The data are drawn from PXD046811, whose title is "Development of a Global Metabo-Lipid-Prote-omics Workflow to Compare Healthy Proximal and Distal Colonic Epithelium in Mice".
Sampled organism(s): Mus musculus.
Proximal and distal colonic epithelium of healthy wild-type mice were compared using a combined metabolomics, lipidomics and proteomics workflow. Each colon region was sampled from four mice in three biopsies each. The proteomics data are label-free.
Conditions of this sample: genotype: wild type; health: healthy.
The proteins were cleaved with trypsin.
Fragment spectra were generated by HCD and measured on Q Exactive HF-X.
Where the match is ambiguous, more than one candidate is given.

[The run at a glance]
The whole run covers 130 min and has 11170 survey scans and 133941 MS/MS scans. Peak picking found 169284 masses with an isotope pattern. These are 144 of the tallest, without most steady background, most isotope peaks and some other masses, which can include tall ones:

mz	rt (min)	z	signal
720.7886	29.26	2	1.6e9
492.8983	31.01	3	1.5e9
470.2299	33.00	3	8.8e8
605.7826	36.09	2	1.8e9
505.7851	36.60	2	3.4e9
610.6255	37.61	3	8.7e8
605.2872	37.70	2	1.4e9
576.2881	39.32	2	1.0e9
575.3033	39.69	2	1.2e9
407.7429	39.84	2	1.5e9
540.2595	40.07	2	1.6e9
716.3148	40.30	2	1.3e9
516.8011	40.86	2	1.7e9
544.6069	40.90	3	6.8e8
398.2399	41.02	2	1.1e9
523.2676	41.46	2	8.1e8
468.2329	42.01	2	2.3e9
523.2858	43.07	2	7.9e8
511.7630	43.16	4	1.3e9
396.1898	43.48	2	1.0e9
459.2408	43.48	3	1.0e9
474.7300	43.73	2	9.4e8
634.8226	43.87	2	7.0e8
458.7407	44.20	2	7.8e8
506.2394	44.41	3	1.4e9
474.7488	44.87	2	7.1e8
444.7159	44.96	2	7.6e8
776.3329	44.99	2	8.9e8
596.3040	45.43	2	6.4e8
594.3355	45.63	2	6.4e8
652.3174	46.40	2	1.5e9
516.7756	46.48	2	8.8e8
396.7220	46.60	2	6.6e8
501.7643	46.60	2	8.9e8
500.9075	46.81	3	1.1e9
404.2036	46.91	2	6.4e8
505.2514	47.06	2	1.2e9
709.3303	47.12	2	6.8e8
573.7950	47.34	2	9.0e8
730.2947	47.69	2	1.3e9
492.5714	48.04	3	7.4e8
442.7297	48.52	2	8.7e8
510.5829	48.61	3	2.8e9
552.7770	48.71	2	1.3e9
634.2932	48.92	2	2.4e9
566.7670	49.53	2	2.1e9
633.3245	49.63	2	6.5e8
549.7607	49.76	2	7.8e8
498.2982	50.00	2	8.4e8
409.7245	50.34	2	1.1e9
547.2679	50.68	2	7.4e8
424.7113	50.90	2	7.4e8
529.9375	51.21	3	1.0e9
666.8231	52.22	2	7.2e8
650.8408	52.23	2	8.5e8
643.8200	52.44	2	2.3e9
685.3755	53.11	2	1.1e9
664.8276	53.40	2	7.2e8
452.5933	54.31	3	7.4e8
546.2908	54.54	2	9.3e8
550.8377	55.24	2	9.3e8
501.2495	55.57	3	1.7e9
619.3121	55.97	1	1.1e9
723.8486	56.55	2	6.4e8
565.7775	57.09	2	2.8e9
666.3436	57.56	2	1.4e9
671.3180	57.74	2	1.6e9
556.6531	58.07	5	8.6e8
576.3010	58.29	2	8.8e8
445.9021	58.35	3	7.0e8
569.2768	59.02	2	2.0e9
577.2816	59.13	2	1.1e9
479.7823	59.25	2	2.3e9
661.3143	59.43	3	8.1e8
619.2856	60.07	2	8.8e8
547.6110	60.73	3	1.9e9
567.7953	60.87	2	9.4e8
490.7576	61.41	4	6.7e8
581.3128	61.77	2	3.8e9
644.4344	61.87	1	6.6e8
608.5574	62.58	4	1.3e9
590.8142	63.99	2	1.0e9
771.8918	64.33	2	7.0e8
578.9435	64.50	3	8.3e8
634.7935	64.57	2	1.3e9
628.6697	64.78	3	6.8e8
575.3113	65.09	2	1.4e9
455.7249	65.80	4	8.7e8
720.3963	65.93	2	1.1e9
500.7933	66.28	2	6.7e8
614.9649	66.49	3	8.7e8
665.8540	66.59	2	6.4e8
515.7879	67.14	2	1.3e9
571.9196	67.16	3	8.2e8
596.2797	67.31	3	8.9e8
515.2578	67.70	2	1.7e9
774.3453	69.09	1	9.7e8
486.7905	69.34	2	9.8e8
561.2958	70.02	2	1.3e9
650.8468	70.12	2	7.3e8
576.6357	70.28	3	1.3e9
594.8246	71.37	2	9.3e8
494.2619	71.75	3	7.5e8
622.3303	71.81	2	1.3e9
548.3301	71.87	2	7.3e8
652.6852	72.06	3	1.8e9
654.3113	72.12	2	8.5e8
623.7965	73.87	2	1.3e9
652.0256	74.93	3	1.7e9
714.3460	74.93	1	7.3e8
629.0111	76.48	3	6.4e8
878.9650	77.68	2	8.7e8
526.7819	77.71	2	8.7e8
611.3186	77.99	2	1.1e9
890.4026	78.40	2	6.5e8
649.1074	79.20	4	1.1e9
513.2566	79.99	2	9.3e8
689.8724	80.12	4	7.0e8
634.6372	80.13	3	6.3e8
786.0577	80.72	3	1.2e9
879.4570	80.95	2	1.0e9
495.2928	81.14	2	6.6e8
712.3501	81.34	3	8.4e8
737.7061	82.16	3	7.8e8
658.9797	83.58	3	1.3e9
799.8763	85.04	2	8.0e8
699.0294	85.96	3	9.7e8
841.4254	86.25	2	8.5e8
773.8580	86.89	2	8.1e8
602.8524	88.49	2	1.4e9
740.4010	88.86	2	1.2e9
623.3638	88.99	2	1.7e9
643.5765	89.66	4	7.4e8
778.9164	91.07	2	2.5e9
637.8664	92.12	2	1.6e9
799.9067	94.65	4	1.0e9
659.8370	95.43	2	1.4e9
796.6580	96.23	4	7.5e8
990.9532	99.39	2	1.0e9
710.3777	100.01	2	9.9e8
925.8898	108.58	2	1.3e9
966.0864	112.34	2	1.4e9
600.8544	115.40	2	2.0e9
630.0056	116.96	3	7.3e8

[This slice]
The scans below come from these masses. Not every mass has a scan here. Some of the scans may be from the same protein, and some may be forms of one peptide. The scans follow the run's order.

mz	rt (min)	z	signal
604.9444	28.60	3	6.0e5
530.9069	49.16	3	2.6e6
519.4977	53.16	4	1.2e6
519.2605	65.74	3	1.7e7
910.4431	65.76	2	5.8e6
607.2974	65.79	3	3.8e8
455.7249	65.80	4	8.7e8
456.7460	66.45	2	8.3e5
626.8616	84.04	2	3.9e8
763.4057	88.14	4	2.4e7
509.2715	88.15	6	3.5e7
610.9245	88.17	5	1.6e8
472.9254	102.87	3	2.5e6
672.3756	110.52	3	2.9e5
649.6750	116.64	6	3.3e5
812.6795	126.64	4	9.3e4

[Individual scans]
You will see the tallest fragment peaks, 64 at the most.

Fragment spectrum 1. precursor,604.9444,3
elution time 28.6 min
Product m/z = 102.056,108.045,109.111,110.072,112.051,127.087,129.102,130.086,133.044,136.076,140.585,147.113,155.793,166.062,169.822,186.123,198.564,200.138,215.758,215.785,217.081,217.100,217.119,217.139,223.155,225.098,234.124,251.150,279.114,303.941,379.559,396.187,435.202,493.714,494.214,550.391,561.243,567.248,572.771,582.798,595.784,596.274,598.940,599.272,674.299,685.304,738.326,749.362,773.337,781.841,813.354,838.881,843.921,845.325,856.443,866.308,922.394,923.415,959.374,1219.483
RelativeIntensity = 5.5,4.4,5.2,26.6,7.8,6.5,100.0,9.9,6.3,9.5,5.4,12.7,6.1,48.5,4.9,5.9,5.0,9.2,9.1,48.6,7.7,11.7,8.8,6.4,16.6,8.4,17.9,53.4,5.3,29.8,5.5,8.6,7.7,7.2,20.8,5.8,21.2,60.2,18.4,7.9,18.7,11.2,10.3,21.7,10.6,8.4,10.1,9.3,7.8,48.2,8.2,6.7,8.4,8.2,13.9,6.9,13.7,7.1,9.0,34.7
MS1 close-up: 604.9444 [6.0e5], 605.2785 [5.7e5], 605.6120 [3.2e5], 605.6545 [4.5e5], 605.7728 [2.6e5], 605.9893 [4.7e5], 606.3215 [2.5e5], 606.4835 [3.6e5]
Labelled peaks:
mz,ion
147.11,y1 +K
435.20,y3 +C(cam)Q
685.30,y5 +SY
845.33,y6 +C(cam)
959.37,y7 +N
1219.48,y9 +PY
674.30,y10^2+ +K
738.33,y12^2+ +GA
781.84,y13^2+ +S
567.25,y14^3+ +H
251.15,b2 +IH
129.10,y1-H2O
130.09,y1-NH3
773.34,y13-NH3^2+
223.16,a2
598.94,precursor-H2O^3+
599.27,precursor-NH3^3+
110.07,immonium H
133.04,immonium C(cam)
136.08,immonium Y
Hits:
- IHSGAKPYNC(cam)SYC(cam)QK | 99%

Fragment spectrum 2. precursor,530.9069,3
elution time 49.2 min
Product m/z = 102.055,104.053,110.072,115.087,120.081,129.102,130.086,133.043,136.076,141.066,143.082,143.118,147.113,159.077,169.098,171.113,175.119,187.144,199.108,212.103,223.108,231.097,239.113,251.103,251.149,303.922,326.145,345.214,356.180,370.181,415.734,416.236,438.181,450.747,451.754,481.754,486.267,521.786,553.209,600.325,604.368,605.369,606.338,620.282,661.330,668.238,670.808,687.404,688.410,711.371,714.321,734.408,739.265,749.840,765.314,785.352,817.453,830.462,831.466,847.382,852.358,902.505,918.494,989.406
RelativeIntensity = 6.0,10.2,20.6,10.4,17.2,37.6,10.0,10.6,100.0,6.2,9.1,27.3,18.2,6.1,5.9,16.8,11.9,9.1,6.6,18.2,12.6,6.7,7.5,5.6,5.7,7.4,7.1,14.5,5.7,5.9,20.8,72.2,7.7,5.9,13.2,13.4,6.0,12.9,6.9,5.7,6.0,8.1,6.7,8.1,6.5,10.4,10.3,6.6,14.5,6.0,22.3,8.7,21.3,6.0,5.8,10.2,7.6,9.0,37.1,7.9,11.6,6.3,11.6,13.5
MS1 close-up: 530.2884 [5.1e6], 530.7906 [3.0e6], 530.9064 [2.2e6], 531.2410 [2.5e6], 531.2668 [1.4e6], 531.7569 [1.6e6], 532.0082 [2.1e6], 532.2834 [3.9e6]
Labelled peaks:
mz,ion
147.11,y1 +K
438.18,y3 +C(cam)M
553.21,y4 +D
668.24,y5 +D
739.27,y6 +A
852.36,y7 +L
989.41,y8 +H
620.28,y10^2+ +HL
670.81,y11^2+ +T
714.32,y12^2+ +S
251.10,b2 +YS
370.18,b6^2+
129.10,y1-H2O
130.09,y1-NH3
223.11,a2
326.15,int(STH)
104.05,immonium M
110.07,immonium H
133.04,immonium C(cam)
136.08,immonium Y
Hits:
- YSTHLHLADDC(cam)MK | 99%

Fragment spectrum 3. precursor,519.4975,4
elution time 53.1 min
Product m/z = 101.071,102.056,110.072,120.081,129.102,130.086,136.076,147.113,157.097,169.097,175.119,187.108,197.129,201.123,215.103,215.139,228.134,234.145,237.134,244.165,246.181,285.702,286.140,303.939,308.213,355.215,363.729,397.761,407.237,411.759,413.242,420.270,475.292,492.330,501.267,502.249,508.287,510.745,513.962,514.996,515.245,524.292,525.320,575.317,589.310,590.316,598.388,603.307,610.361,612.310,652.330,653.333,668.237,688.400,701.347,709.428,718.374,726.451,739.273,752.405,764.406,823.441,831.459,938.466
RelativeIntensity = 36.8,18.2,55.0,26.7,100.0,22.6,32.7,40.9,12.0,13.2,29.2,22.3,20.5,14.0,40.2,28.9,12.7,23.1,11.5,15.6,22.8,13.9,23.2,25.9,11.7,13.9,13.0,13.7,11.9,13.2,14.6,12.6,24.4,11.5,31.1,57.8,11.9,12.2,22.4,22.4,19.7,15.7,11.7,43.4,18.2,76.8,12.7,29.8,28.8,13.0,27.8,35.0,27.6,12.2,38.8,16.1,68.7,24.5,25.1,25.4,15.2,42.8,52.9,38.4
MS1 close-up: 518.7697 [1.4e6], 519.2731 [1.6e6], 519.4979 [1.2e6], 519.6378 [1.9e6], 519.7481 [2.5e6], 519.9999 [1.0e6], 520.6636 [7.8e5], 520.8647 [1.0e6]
Relative to scan 2, this peptide measures about 484.26 Da heavier. The peaks in common include scan 2's y1, y5 and y6. Shifted by that mass, divided by the ion's charge: scan 2's b6^2+ to 612.31 (b10^2+ here).
Labelled peaks:
mz,ion
147.11,y1 +K
668.24,y5
739.27,y6 +A
612.31,b10^2+
129.10,y1-H2O
130.09,y1-NH3
603.31,b10-H2O^2+
102.06,a1
215.14,a2
515.00,precursor-H2O^4+
515.25,precursor-NH3^4+
110.07,immonium H
136.08,immonium Y
Hits:
- ELNKYSTHLHLADDC(cam)MK | 90%
Likely also present: KKLEVQLQDLQSK (3+, m/z 519.64): y2 234.15, y5 590.32, y6 718.37, b6 726.45, y7 831.46

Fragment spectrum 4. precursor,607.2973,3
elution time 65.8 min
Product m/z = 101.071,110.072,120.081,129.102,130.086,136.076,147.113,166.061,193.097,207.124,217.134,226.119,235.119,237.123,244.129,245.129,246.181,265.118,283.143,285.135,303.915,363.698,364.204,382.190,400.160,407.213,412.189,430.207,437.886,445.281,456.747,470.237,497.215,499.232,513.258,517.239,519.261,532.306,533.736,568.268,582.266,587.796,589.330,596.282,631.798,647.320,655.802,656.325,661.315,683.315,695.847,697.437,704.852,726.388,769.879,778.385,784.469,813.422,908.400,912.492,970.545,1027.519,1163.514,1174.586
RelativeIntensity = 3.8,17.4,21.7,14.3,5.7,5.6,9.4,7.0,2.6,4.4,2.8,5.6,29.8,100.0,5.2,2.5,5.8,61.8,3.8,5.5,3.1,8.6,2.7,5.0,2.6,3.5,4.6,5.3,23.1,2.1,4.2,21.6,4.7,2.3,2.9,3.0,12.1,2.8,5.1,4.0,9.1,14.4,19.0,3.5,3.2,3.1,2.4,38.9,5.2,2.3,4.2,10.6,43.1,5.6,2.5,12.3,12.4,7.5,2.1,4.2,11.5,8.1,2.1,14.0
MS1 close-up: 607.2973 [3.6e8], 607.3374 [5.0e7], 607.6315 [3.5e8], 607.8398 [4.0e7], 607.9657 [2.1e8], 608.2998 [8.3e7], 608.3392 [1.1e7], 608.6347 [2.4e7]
Labelled peaks:
mz,ion
147.11,y1 +K
246.18,y2 +V
445.28,y4 +AQ
532.31,y5 +S
589.33,y6 +G
726.39,y7 +H
363.70,y7^2+
813.42,y8 +S
407.21,y8^2+
912.49,y9 +V
456.75,y9^2+
1027.52,y10 +D
1174.59,y11 +F
587.80,y11^2+
656.33,y12^2+ +H
704.85,y13^2+ +P
470.24,y13^3+
778.39,y14^2+ +F
519.26,y14^3+
265.12,b2 +TY
412.19,b3 +F
908.40,b7
129.10,y1-H2O
130.09,y1-NH3
647.32,y12-H2O^2+
695.85,y13-H2O^2+
769.88,y14-NH3^2+
237.12,a2
207.12,int(PH-CO)
217.13,int(FP-CO)
235.12,int(PH)
245.13,int(FP)
285.14,int(HF)
382.19,int(FPH)
400.16,int(HFD)
497.22,int(PHFD)
499.23,int(HFDV)
596.28,int(PHFDV)
683.32,int(PHFDVS)
101.07,immonium Q
110.07,immonium H
120.08,immonium F
136.08,immonium Y
Hits:
- TYFPHFDVSHGSAQVK | 99%

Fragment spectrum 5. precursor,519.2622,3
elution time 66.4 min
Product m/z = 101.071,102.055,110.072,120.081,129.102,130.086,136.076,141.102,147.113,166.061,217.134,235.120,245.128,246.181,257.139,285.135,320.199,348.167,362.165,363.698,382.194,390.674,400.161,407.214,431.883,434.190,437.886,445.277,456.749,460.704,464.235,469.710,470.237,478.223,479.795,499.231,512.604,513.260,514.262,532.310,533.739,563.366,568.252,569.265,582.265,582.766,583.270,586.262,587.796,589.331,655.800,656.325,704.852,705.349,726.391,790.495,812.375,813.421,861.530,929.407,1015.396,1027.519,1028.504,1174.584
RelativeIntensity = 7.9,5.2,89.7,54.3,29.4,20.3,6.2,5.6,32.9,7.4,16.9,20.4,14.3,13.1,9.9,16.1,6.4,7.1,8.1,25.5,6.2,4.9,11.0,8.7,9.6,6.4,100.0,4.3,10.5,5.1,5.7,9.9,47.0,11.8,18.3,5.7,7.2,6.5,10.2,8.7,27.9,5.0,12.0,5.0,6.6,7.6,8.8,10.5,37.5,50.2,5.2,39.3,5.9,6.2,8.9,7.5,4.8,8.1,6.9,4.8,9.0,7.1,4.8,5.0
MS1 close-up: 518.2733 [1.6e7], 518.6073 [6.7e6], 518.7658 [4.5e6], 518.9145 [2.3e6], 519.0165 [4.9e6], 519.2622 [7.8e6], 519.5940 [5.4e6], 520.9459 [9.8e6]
Against scan 4, the neutral mass is about 264.11 Da lighter. Recurring here: scan 4's y8^2+, y9^2+, y10, y11, y11^2+, y12^2+, y13^2+ and y13^3+.
Labelled peaks:
mz,ion
147.11,y1 +K
246.18,y2 +V
445.28,y4 +AQ
532.31,y5 +S
589.33,y6 +G
726.39,y7 +H
363.70,y7^2+
813.42,y8 +S
407.21,y8^2+
456.75,y9^2+ +V
1027.52,y10 +D
514.26,y10^2+
1174.58,y11 +F
587.80,y11^2+
656.33,y12^2+ +H
437.89,y12^3+
704.85,y13^2+ +P
470.24,y13^3+
245.13,b2 +FP
655.80,b12^2+
129.10,y1-H2O
130.09,y1-NH3
812.38,b7-H2O
582.77,b11-H2O^2+
217.13,a2
513.26,precursor-H2O^3+
235.12,int(PH)
257.14,int(HF-CO)
285.14,int(HF)
400.16,int(HFD)
499.23,int(HFDV)
101.07,immonium Q
110.07,immonium H
120.08,immonium F
583.27,b11-H2O^2+ 13C
705.35,y13^2+ 13C
Hits:
- FPHFDVSHGSAQVK | 99%

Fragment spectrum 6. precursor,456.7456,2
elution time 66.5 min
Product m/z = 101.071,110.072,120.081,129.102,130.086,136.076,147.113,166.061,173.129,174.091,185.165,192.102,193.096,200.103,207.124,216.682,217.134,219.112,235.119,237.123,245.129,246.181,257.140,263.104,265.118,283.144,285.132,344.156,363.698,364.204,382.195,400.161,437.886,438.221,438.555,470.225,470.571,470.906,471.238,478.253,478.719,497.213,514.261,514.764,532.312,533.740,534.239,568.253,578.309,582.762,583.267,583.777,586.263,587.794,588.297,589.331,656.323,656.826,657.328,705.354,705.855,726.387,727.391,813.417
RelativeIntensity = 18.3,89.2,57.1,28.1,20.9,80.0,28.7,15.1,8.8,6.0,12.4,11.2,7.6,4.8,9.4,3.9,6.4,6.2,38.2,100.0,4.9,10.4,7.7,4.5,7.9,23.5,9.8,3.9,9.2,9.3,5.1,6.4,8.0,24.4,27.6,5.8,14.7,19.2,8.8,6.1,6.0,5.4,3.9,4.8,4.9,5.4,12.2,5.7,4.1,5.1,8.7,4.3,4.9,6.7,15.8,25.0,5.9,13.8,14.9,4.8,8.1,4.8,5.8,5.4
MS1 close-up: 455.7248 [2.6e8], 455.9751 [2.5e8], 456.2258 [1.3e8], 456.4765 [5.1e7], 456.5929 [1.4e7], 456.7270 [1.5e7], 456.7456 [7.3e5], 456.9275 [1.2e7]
Compared with scan 5, this peptide measures about 643.29 Da lighter. Recurring here: that scan's y1, y2, y5, y6, y7, y7^2+ and y8.
Labelled peaks:
mz,ion
147.11,y1 +K
246.18,y2 +V
532.31,y5 +SAQ
589.33,y6 +G
726.39,y7 +H
363.70,y7^2+
813.42,y8 +S
129.10,y1-H2O
130.09,y1-NH3
344.16,int(GSAQ)
101.07,immonium Q
110.07,immonium H
Hits:
- VSHGSAQVK | 90%

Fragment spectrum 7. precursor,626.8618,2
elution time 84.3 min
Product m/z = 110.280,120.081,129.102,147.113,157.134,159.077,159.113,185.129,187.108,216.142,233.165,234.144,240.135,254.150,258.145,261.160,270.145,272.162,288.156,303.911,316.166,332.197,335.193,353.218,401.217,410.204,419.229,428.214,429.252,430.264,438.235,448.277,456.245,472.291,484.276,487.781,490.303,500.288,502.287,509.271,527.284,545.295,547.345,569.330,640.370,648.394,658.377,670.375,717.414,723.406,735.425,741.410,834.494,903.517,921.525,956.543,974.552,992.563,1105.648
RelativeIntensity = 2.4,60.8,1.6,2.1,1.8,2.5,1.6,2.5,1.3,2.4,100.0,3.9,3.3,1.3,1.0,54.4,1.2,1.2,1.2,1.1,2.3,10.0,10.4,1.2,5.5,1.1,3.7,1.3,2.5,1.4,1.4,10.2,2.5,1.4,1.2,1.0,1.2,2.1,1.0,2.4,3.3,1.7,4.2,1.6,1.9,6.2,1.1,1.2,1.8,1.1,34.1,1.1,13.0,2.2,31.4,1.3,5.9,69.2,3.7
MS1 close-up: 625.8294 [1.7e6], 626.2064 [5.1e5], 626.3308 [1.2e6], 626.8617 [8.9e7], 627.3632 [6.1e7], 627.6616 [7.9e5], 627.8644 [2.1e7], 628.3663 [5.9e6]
Labelled peaks:
mz,ion
147.11,y1 +K
234.14,y2 +S
335.19,y3 +T
448.28,y4 +L
547.35,y5 +V
648.39,y6 +T
735.43,y7 +S
834.49,y8 +V
921.53,y9 +S
992.56,y10 +A
1105.65,y11 +L
261.16,b2 +FL
332.20,b3 +A
419.23,b4 +S
129.10,y1-H2O
430.26,y4-H2O
717.41,y7-H2O
903.52,y9-H2O
974.55,y10-H2O
487.78,y10-H2O^2+
401.22,b4-H2O
500.29,b5-H2O
233.17,a2
157.13,int(LA-CO)
159.08,int(AS)
159.11,int(SV-CO)
185.13,int(LA)
187.11,int(SV)
240.14,int(ASV-H2O)
254.15,int(LAS-H2O)
258.15,int(ASV)
270.15,int(VST-H2O)
272.16,int(LAS)
288.16,int(VST)
120.08,immonium F
Hits:
- FLASVSTVLTSK | 50%
- FIASVSTVLTSK | 50%
The I/L forms fit the peaks equally well.

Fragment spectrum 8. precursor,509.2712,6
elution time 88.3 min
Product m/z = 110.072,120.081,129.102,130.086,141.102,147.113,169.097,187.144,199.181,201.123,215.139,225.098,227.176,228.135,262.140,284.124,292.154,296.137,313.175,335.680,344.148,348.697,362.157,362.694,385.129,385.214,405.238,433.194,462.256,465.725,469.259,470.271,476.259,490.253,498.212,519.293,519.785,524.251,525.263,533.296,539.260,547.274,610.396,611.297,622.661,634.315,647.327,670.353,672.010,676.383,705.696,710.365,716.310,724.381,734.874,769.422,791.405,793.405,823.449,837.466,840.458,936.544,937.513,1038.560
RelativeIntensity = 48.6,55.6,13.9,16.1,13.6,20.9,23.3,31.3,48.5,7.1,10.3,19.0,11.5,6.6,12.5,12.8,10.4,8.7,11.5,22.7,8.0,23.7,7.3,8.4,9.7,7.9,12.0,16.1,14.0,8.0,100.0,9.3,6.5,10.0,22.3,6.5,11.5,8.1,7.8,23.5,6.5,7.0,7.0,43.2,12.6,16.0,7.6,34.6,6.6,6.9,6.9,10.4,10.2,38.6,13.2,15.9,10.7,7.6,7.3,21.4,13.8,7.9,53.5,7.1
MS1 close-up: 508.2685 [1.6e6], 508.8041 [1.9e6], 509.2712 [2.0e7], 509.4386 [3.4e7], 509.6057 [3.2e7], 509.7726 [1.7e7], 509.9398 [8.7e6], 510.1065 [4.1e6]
Labelled peaks:
mz,ion
147.11,y1 +K
262.14,y2 +D
462.26,y4 +SL
533.30,y5 +A
670.35,y6 +H
335.68,y6^2+
769.42,y7 +V
385.21,y7^2+
840.46,y8 +A
937.51,y9 +P
469.26,y9^2+
313.18,y9^3+
1038.56,y10 +T
519.79,y10^2+
734.87,y14^2+
490.25,y14^3+
634.32,y18^3+
672.01,y19^3+ +L
705.70,y20^3+ +T
227.18,b2 +LL
611.30,b5 +SHC(cam)
724.38,b6 +L
362.69,b6^2+
837.47,b7 +L
519.29,b9^2+ +VT
622.66,b17^3+
129.10,y1-H2O
130.09,y1-NH3
199.18,a2
141.10,int(PA-CO)
169.10,int(PA)
187.14,int(TL-CO)
201.12,int(LS)
215.14,int(TL)
225.10,int(SH)
284.12,int(PAD)
296.14,int(ASH)
344.15,int(SHH-H2O)
362.16,int(SHH)
385.13,int(SHC(cam))
433.19,int(ASHH)
476.26,int(PAVHA)
498.21,int(LSHC(cam))
110.07,immonium H
120.08,immonium F
Hits:
- LLSHC(cam)LLVTLASHHPADFTPAVHASLDK | 99%

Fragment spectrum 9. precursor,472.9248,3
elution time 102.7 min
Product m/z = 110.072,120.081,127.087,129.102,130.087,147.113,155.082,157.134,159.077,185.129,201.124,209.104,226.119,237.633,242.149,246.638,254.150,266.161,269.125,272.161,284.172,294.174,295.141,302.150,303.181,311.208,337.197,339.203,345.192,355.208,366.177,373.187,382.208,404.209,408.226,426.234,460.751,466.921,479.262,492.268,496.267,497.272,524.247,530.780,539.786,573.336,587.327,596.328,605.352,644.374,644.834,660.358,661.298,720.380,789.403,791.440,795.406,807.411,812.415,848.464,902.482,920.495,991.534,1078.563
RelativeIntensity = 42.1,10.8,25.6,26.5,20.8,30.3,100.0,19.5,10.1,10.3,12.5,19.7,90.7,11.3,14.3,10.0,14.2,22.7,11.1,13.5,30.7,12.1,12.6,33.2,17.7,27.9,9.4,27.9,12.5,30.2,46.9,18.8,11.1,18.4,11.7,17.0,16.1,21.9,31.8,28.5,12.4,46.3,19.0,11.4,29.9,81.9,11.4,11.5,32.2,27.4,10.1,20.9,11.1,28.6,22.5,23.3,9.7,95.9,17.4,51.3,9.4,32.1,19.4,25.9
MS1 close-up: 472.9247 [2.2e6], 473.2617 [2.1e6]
Labelled peaks:
mz,ion
147.11,y1 +K
284.17,y2 +H
355.21,y3 +A
492.27,y4 +H
246.64,y4^2+
605.35,y5 +L
303.18,y5^2+
720.38,y6 +D
807.41,y7 +S
404.21,y7^2+
920.50,y8 +L
460.75,y8^2+
991.53,y9 +A
496.27,y9^2+
1078.56,y10 +S
539.79,y10^2+
596.33,y11^2+ +L
660.36,y13^2+ +GA
155.08,b2 +PG
226.12,b3 +A
339.20,b4 +L
426.23,b5 +S
497.27,b6 +A
812.42,b9 +LSD
129.10,y1-H2O
130.09,y1-NH3
266.16,y2-H2O
337.20,y3-H2O
789.40,y7-H2O
902.48,y8-H2O
530.78,y10-H2O^2+
587.33,y11-H2O^2+
408.23,b5-H2O
479.26,b6-H2O
127.09,a2
311.21,a4
466.92,precursor-H2O^3+
157.13,int(AL-CO)
159.08,int(SA)
185.13,int(AL)
201.12,int(LS)
209.10,int(HA)
242.15,int(GAL)
254.15,int(ALS-H2O)
272.16,int(ALS)
366.18,int(DLH)
110.07,immonium H
Hits:
- PGALSALSDLHAHK | 99%

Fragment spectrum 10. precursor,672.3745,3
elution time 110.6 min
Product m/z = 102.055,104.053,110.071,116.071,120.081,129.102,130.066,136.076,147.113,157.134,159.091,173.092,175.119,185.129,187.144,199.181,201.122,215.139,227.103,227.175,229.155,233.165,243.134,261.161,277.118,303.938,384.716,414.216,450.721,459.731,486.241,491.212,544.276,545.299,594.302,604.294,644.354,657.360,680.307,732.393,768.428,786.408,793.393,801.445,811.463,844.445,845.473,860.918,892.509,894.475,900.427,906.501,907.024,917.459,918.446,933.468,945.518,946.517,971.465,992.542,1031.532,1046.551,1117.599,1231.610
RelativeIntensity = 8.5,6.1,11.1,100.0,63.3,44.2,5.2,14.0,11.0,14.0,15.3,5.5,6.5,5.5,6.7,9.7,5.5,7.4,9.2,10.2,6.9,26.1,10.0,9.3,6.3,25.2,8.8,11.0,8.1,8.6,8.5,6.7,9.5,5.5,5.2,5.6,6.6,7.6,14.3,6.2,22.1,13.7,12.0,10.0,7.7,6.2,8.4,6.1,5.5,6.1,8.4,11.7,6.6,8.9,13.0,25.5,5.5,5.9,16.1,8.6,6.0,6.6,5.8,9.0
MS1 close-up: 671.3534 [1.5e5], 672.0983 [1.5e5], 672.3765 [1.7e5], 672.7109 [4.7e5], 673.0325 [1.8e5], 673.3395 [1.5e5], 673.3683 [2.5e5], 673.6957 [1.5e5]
Labelled peaks:
mz,ion
116.07,y1 +P
229.16,y2 +L
261.16,b2 +FL
491.21,b4 +DD
604.29,b5 +L
732.39,b6 +K
946.52,b8 +TL
811.46,y15-H2O^2+
233.17,a2
102.06,immonium E
120.08,immonium F
Hits:
- FLDDLKTLDQKLEGVALP | 90%

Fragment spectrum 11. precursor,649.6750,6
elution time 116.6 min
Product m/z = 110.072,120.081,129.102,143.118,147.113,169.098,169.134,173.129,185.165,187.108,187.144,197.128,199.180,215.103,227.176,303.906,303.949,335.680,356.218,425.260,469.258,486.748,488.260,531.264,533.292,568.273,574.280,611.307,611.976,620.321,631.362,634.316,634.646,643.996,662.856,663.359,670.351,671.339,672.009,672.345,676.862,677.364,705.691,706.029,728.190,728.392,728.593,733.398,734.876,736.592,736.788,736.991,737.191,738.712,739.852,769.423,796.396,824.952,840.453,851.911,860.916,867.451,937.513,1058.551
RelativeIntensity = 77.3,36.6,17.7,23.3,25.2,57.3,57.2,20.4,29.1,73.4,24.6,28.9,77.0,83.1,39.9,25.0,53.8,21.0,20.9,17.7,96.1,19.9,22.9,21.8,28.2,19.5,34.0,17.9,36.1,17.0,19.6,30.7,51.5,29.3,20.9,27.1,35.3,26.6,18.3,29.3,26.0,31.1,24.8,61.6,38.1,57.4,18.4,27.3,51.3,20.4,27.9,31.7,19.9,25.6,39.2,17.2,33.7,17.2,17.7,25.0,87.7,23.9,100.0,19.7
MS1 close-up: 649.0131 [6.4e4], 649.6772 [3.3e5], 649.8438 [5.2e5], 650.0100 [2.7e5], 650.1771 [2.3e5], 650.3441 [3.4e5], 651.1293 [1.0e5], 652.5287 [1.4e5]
Labelled peaks:
mz,ion
147.11,y1 +K
533.29,y5
670.35,y6 +H
335.68,y6^2+
769.42,y7 +V
840.45,y8 +A
937.51,y9 +P
469.26,y9^2+
734.88,y14^2+
634.32,y18^3+
672.01,y19^3+ +L
705.69,y20^3+ +T
738.71,y21^3+ +V
867.45,y24^3+ +C(cam)LL
215.10,b2 +VD
129.10,y1-H2O
187.11,a2
110.07,immonium H
120.08,immonium F
634.65,y18^3+ 13C
672.35,y19^3+ 13C
706.03,y20^3+ 13C
Hits:
- VDPVNFK(carb)LLSHC(cam)LLVTLASHHPADFTPAVHASLDK | 25%
- (carb)-VDPVNFKLLSHC(cam)LLVTLASHHPADFTPAVHASLDK | 10%
Same sequence; the site is what is uncertain.

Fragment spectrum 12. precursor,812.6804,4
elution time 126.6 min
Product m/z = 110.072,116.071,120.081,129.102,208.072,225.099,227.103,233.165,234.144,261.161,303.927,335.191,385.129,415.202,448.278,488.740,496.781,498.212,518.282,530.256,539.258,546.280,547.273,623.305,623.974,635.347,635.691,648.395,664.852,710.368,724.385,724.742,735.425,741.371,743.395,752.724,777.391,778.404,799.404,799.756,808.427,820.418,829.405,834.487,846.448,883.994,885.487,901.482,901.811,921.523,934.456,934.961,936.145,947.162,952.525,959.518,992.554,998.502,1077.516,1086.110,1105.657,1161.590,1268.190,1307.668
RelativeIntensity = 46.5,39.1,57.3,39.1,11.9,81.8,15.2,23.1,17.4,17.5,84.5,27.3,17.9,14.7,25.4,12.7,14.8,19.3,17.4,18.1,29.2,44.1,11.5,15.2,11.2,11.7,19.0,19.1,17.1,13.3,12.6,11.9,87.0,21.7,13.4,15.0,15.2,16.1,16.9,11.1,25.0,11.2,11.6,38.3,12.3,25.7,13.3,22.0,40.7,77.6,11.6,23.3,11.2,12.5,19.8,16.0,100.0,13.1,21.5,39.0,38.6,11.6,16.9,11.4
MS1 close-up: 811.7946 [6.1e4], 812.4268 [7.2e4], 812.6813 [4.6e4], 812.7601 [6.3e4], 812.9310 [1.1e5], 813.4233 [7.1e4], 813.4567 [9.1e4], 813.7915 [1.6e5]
Labelled peaks:
mz,ion
234.14,y2 +SK
335.19,y3 +T
448.28,y4 +L
648.40,y6 +TV
735.43,y7 +S
834.49,y8 +V
921.52,y9 +S
992.55,y10 +A
496.78,y10^2+
1105.66,y11 +L
883.99,y17^2+
952.53,y18^2+ +H
635.35,y18^3+
1086.11,y21^2+ +PAV
901.48,y26^3+
947.16,y27^3+ +H
546.28,b5
829.41,b8 +PAD
415.20,b8^2+
488.74,b9^2+ +F
1077.52,b10 +T
539.26,b10^2+
623.31,b12^2+ +PA
741.37,b14^2+ +VH
820.42,b16^2+ +AS
547.27,b16^3+
934.46,b18^2+ +LD
998.50,b19^2+ +K
752.72,b21^3+ +FL
129.10,y1-H2O
530.26,b10-H2O^2+
518.28,a5
808.43,precursor-NH3^4+
225.10,int(SH)
233.17,int(FL-CO)
261.16,int(FL)
110.07,immonium H
120.08,immonium F
901.81,y26^3+ 13C
934.96,b18^2+ 13C
Hits:
- LASHHPADFTPAVHASLDKFLASVSTVLTSK | 50%
- LASHHPADFTPAVHASLDKFIASVSTVLTSK | 50%
The I/L forms fit the peaks equally well.

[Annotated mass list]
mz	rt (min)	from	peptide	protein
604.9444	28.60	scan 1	IHSGAKPYNC(cam)SYC(cam)QK	Zfp384
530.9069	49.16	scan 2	YSTHLHLADDC(cam)MK	Stxbp2
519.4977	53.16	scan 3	ELNKYSTHLHLADDC(cam)MK	Stxbp2
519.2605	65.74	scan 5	FPHFDVSHGSAQVK	Hba (or a close relative)
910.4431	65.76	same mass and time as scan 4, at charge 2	TYFPHFDVSHGSAQVK	Hba (or a close relative)
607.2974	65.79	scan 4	TYFPHFDVSHGSAQVK	Hba (or a close relative)
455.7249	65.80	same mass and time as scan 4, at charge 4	TYFPHFDVSHGSAQVK	Hba (or a close relative)
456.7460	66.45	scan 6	VSHGSAQVK	Hba (or a close relative)
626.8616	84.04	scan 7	FLASVSTVLTSK (I or L uncertain)	Hba (or a close relative)
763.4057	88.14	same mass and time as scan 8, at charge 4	LLSHC(cam)LLVTLASHHPADFTPAVHASLDK	Hba (or a close relative)
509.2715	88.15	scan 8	LLSHC(cam)LLVTLASHHPADFTPAVHASLDK	Hba (or a close relative)
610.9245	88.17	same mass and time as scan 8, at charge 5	LLSHC(cam)LLVTLASHHPADFTPAVHASLDK	Hba (or a close relative)
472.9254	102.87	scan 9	PGALSALSDLHAHK	Hba (or a close relative)
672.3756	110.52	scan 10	FLDDLKTLDQKLEGVALP	Stxbp2
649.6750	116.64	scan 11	VDPVNFK(carb)LLSHC(cam)LLVTLASHHPADFTPAVHASLDK (only a guess)	Hba (or a close relative), if the peptide is right
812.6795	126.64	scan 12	LASHHPADFTPAVHASLDKFLASVSTVLTSK (I or L uncertain)	Hba (or a close relative)

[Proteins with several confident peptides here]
- Scans 2, 3 and 10: 3 peptides of Syntaxin-binding protein 2 (Stxbp2, Q64324). These scans cover residues 339-355 and 576-593 of its 593 residues.
- Scans 4, 5, 6, 7, 8, 9 and 12: 7 peptides of Hemoglobin subunit alpha (Hba, P01942). These scans cover residues 42-57, 78-91 and 101-140 of its 142 residues. Scan 11 may belong here too.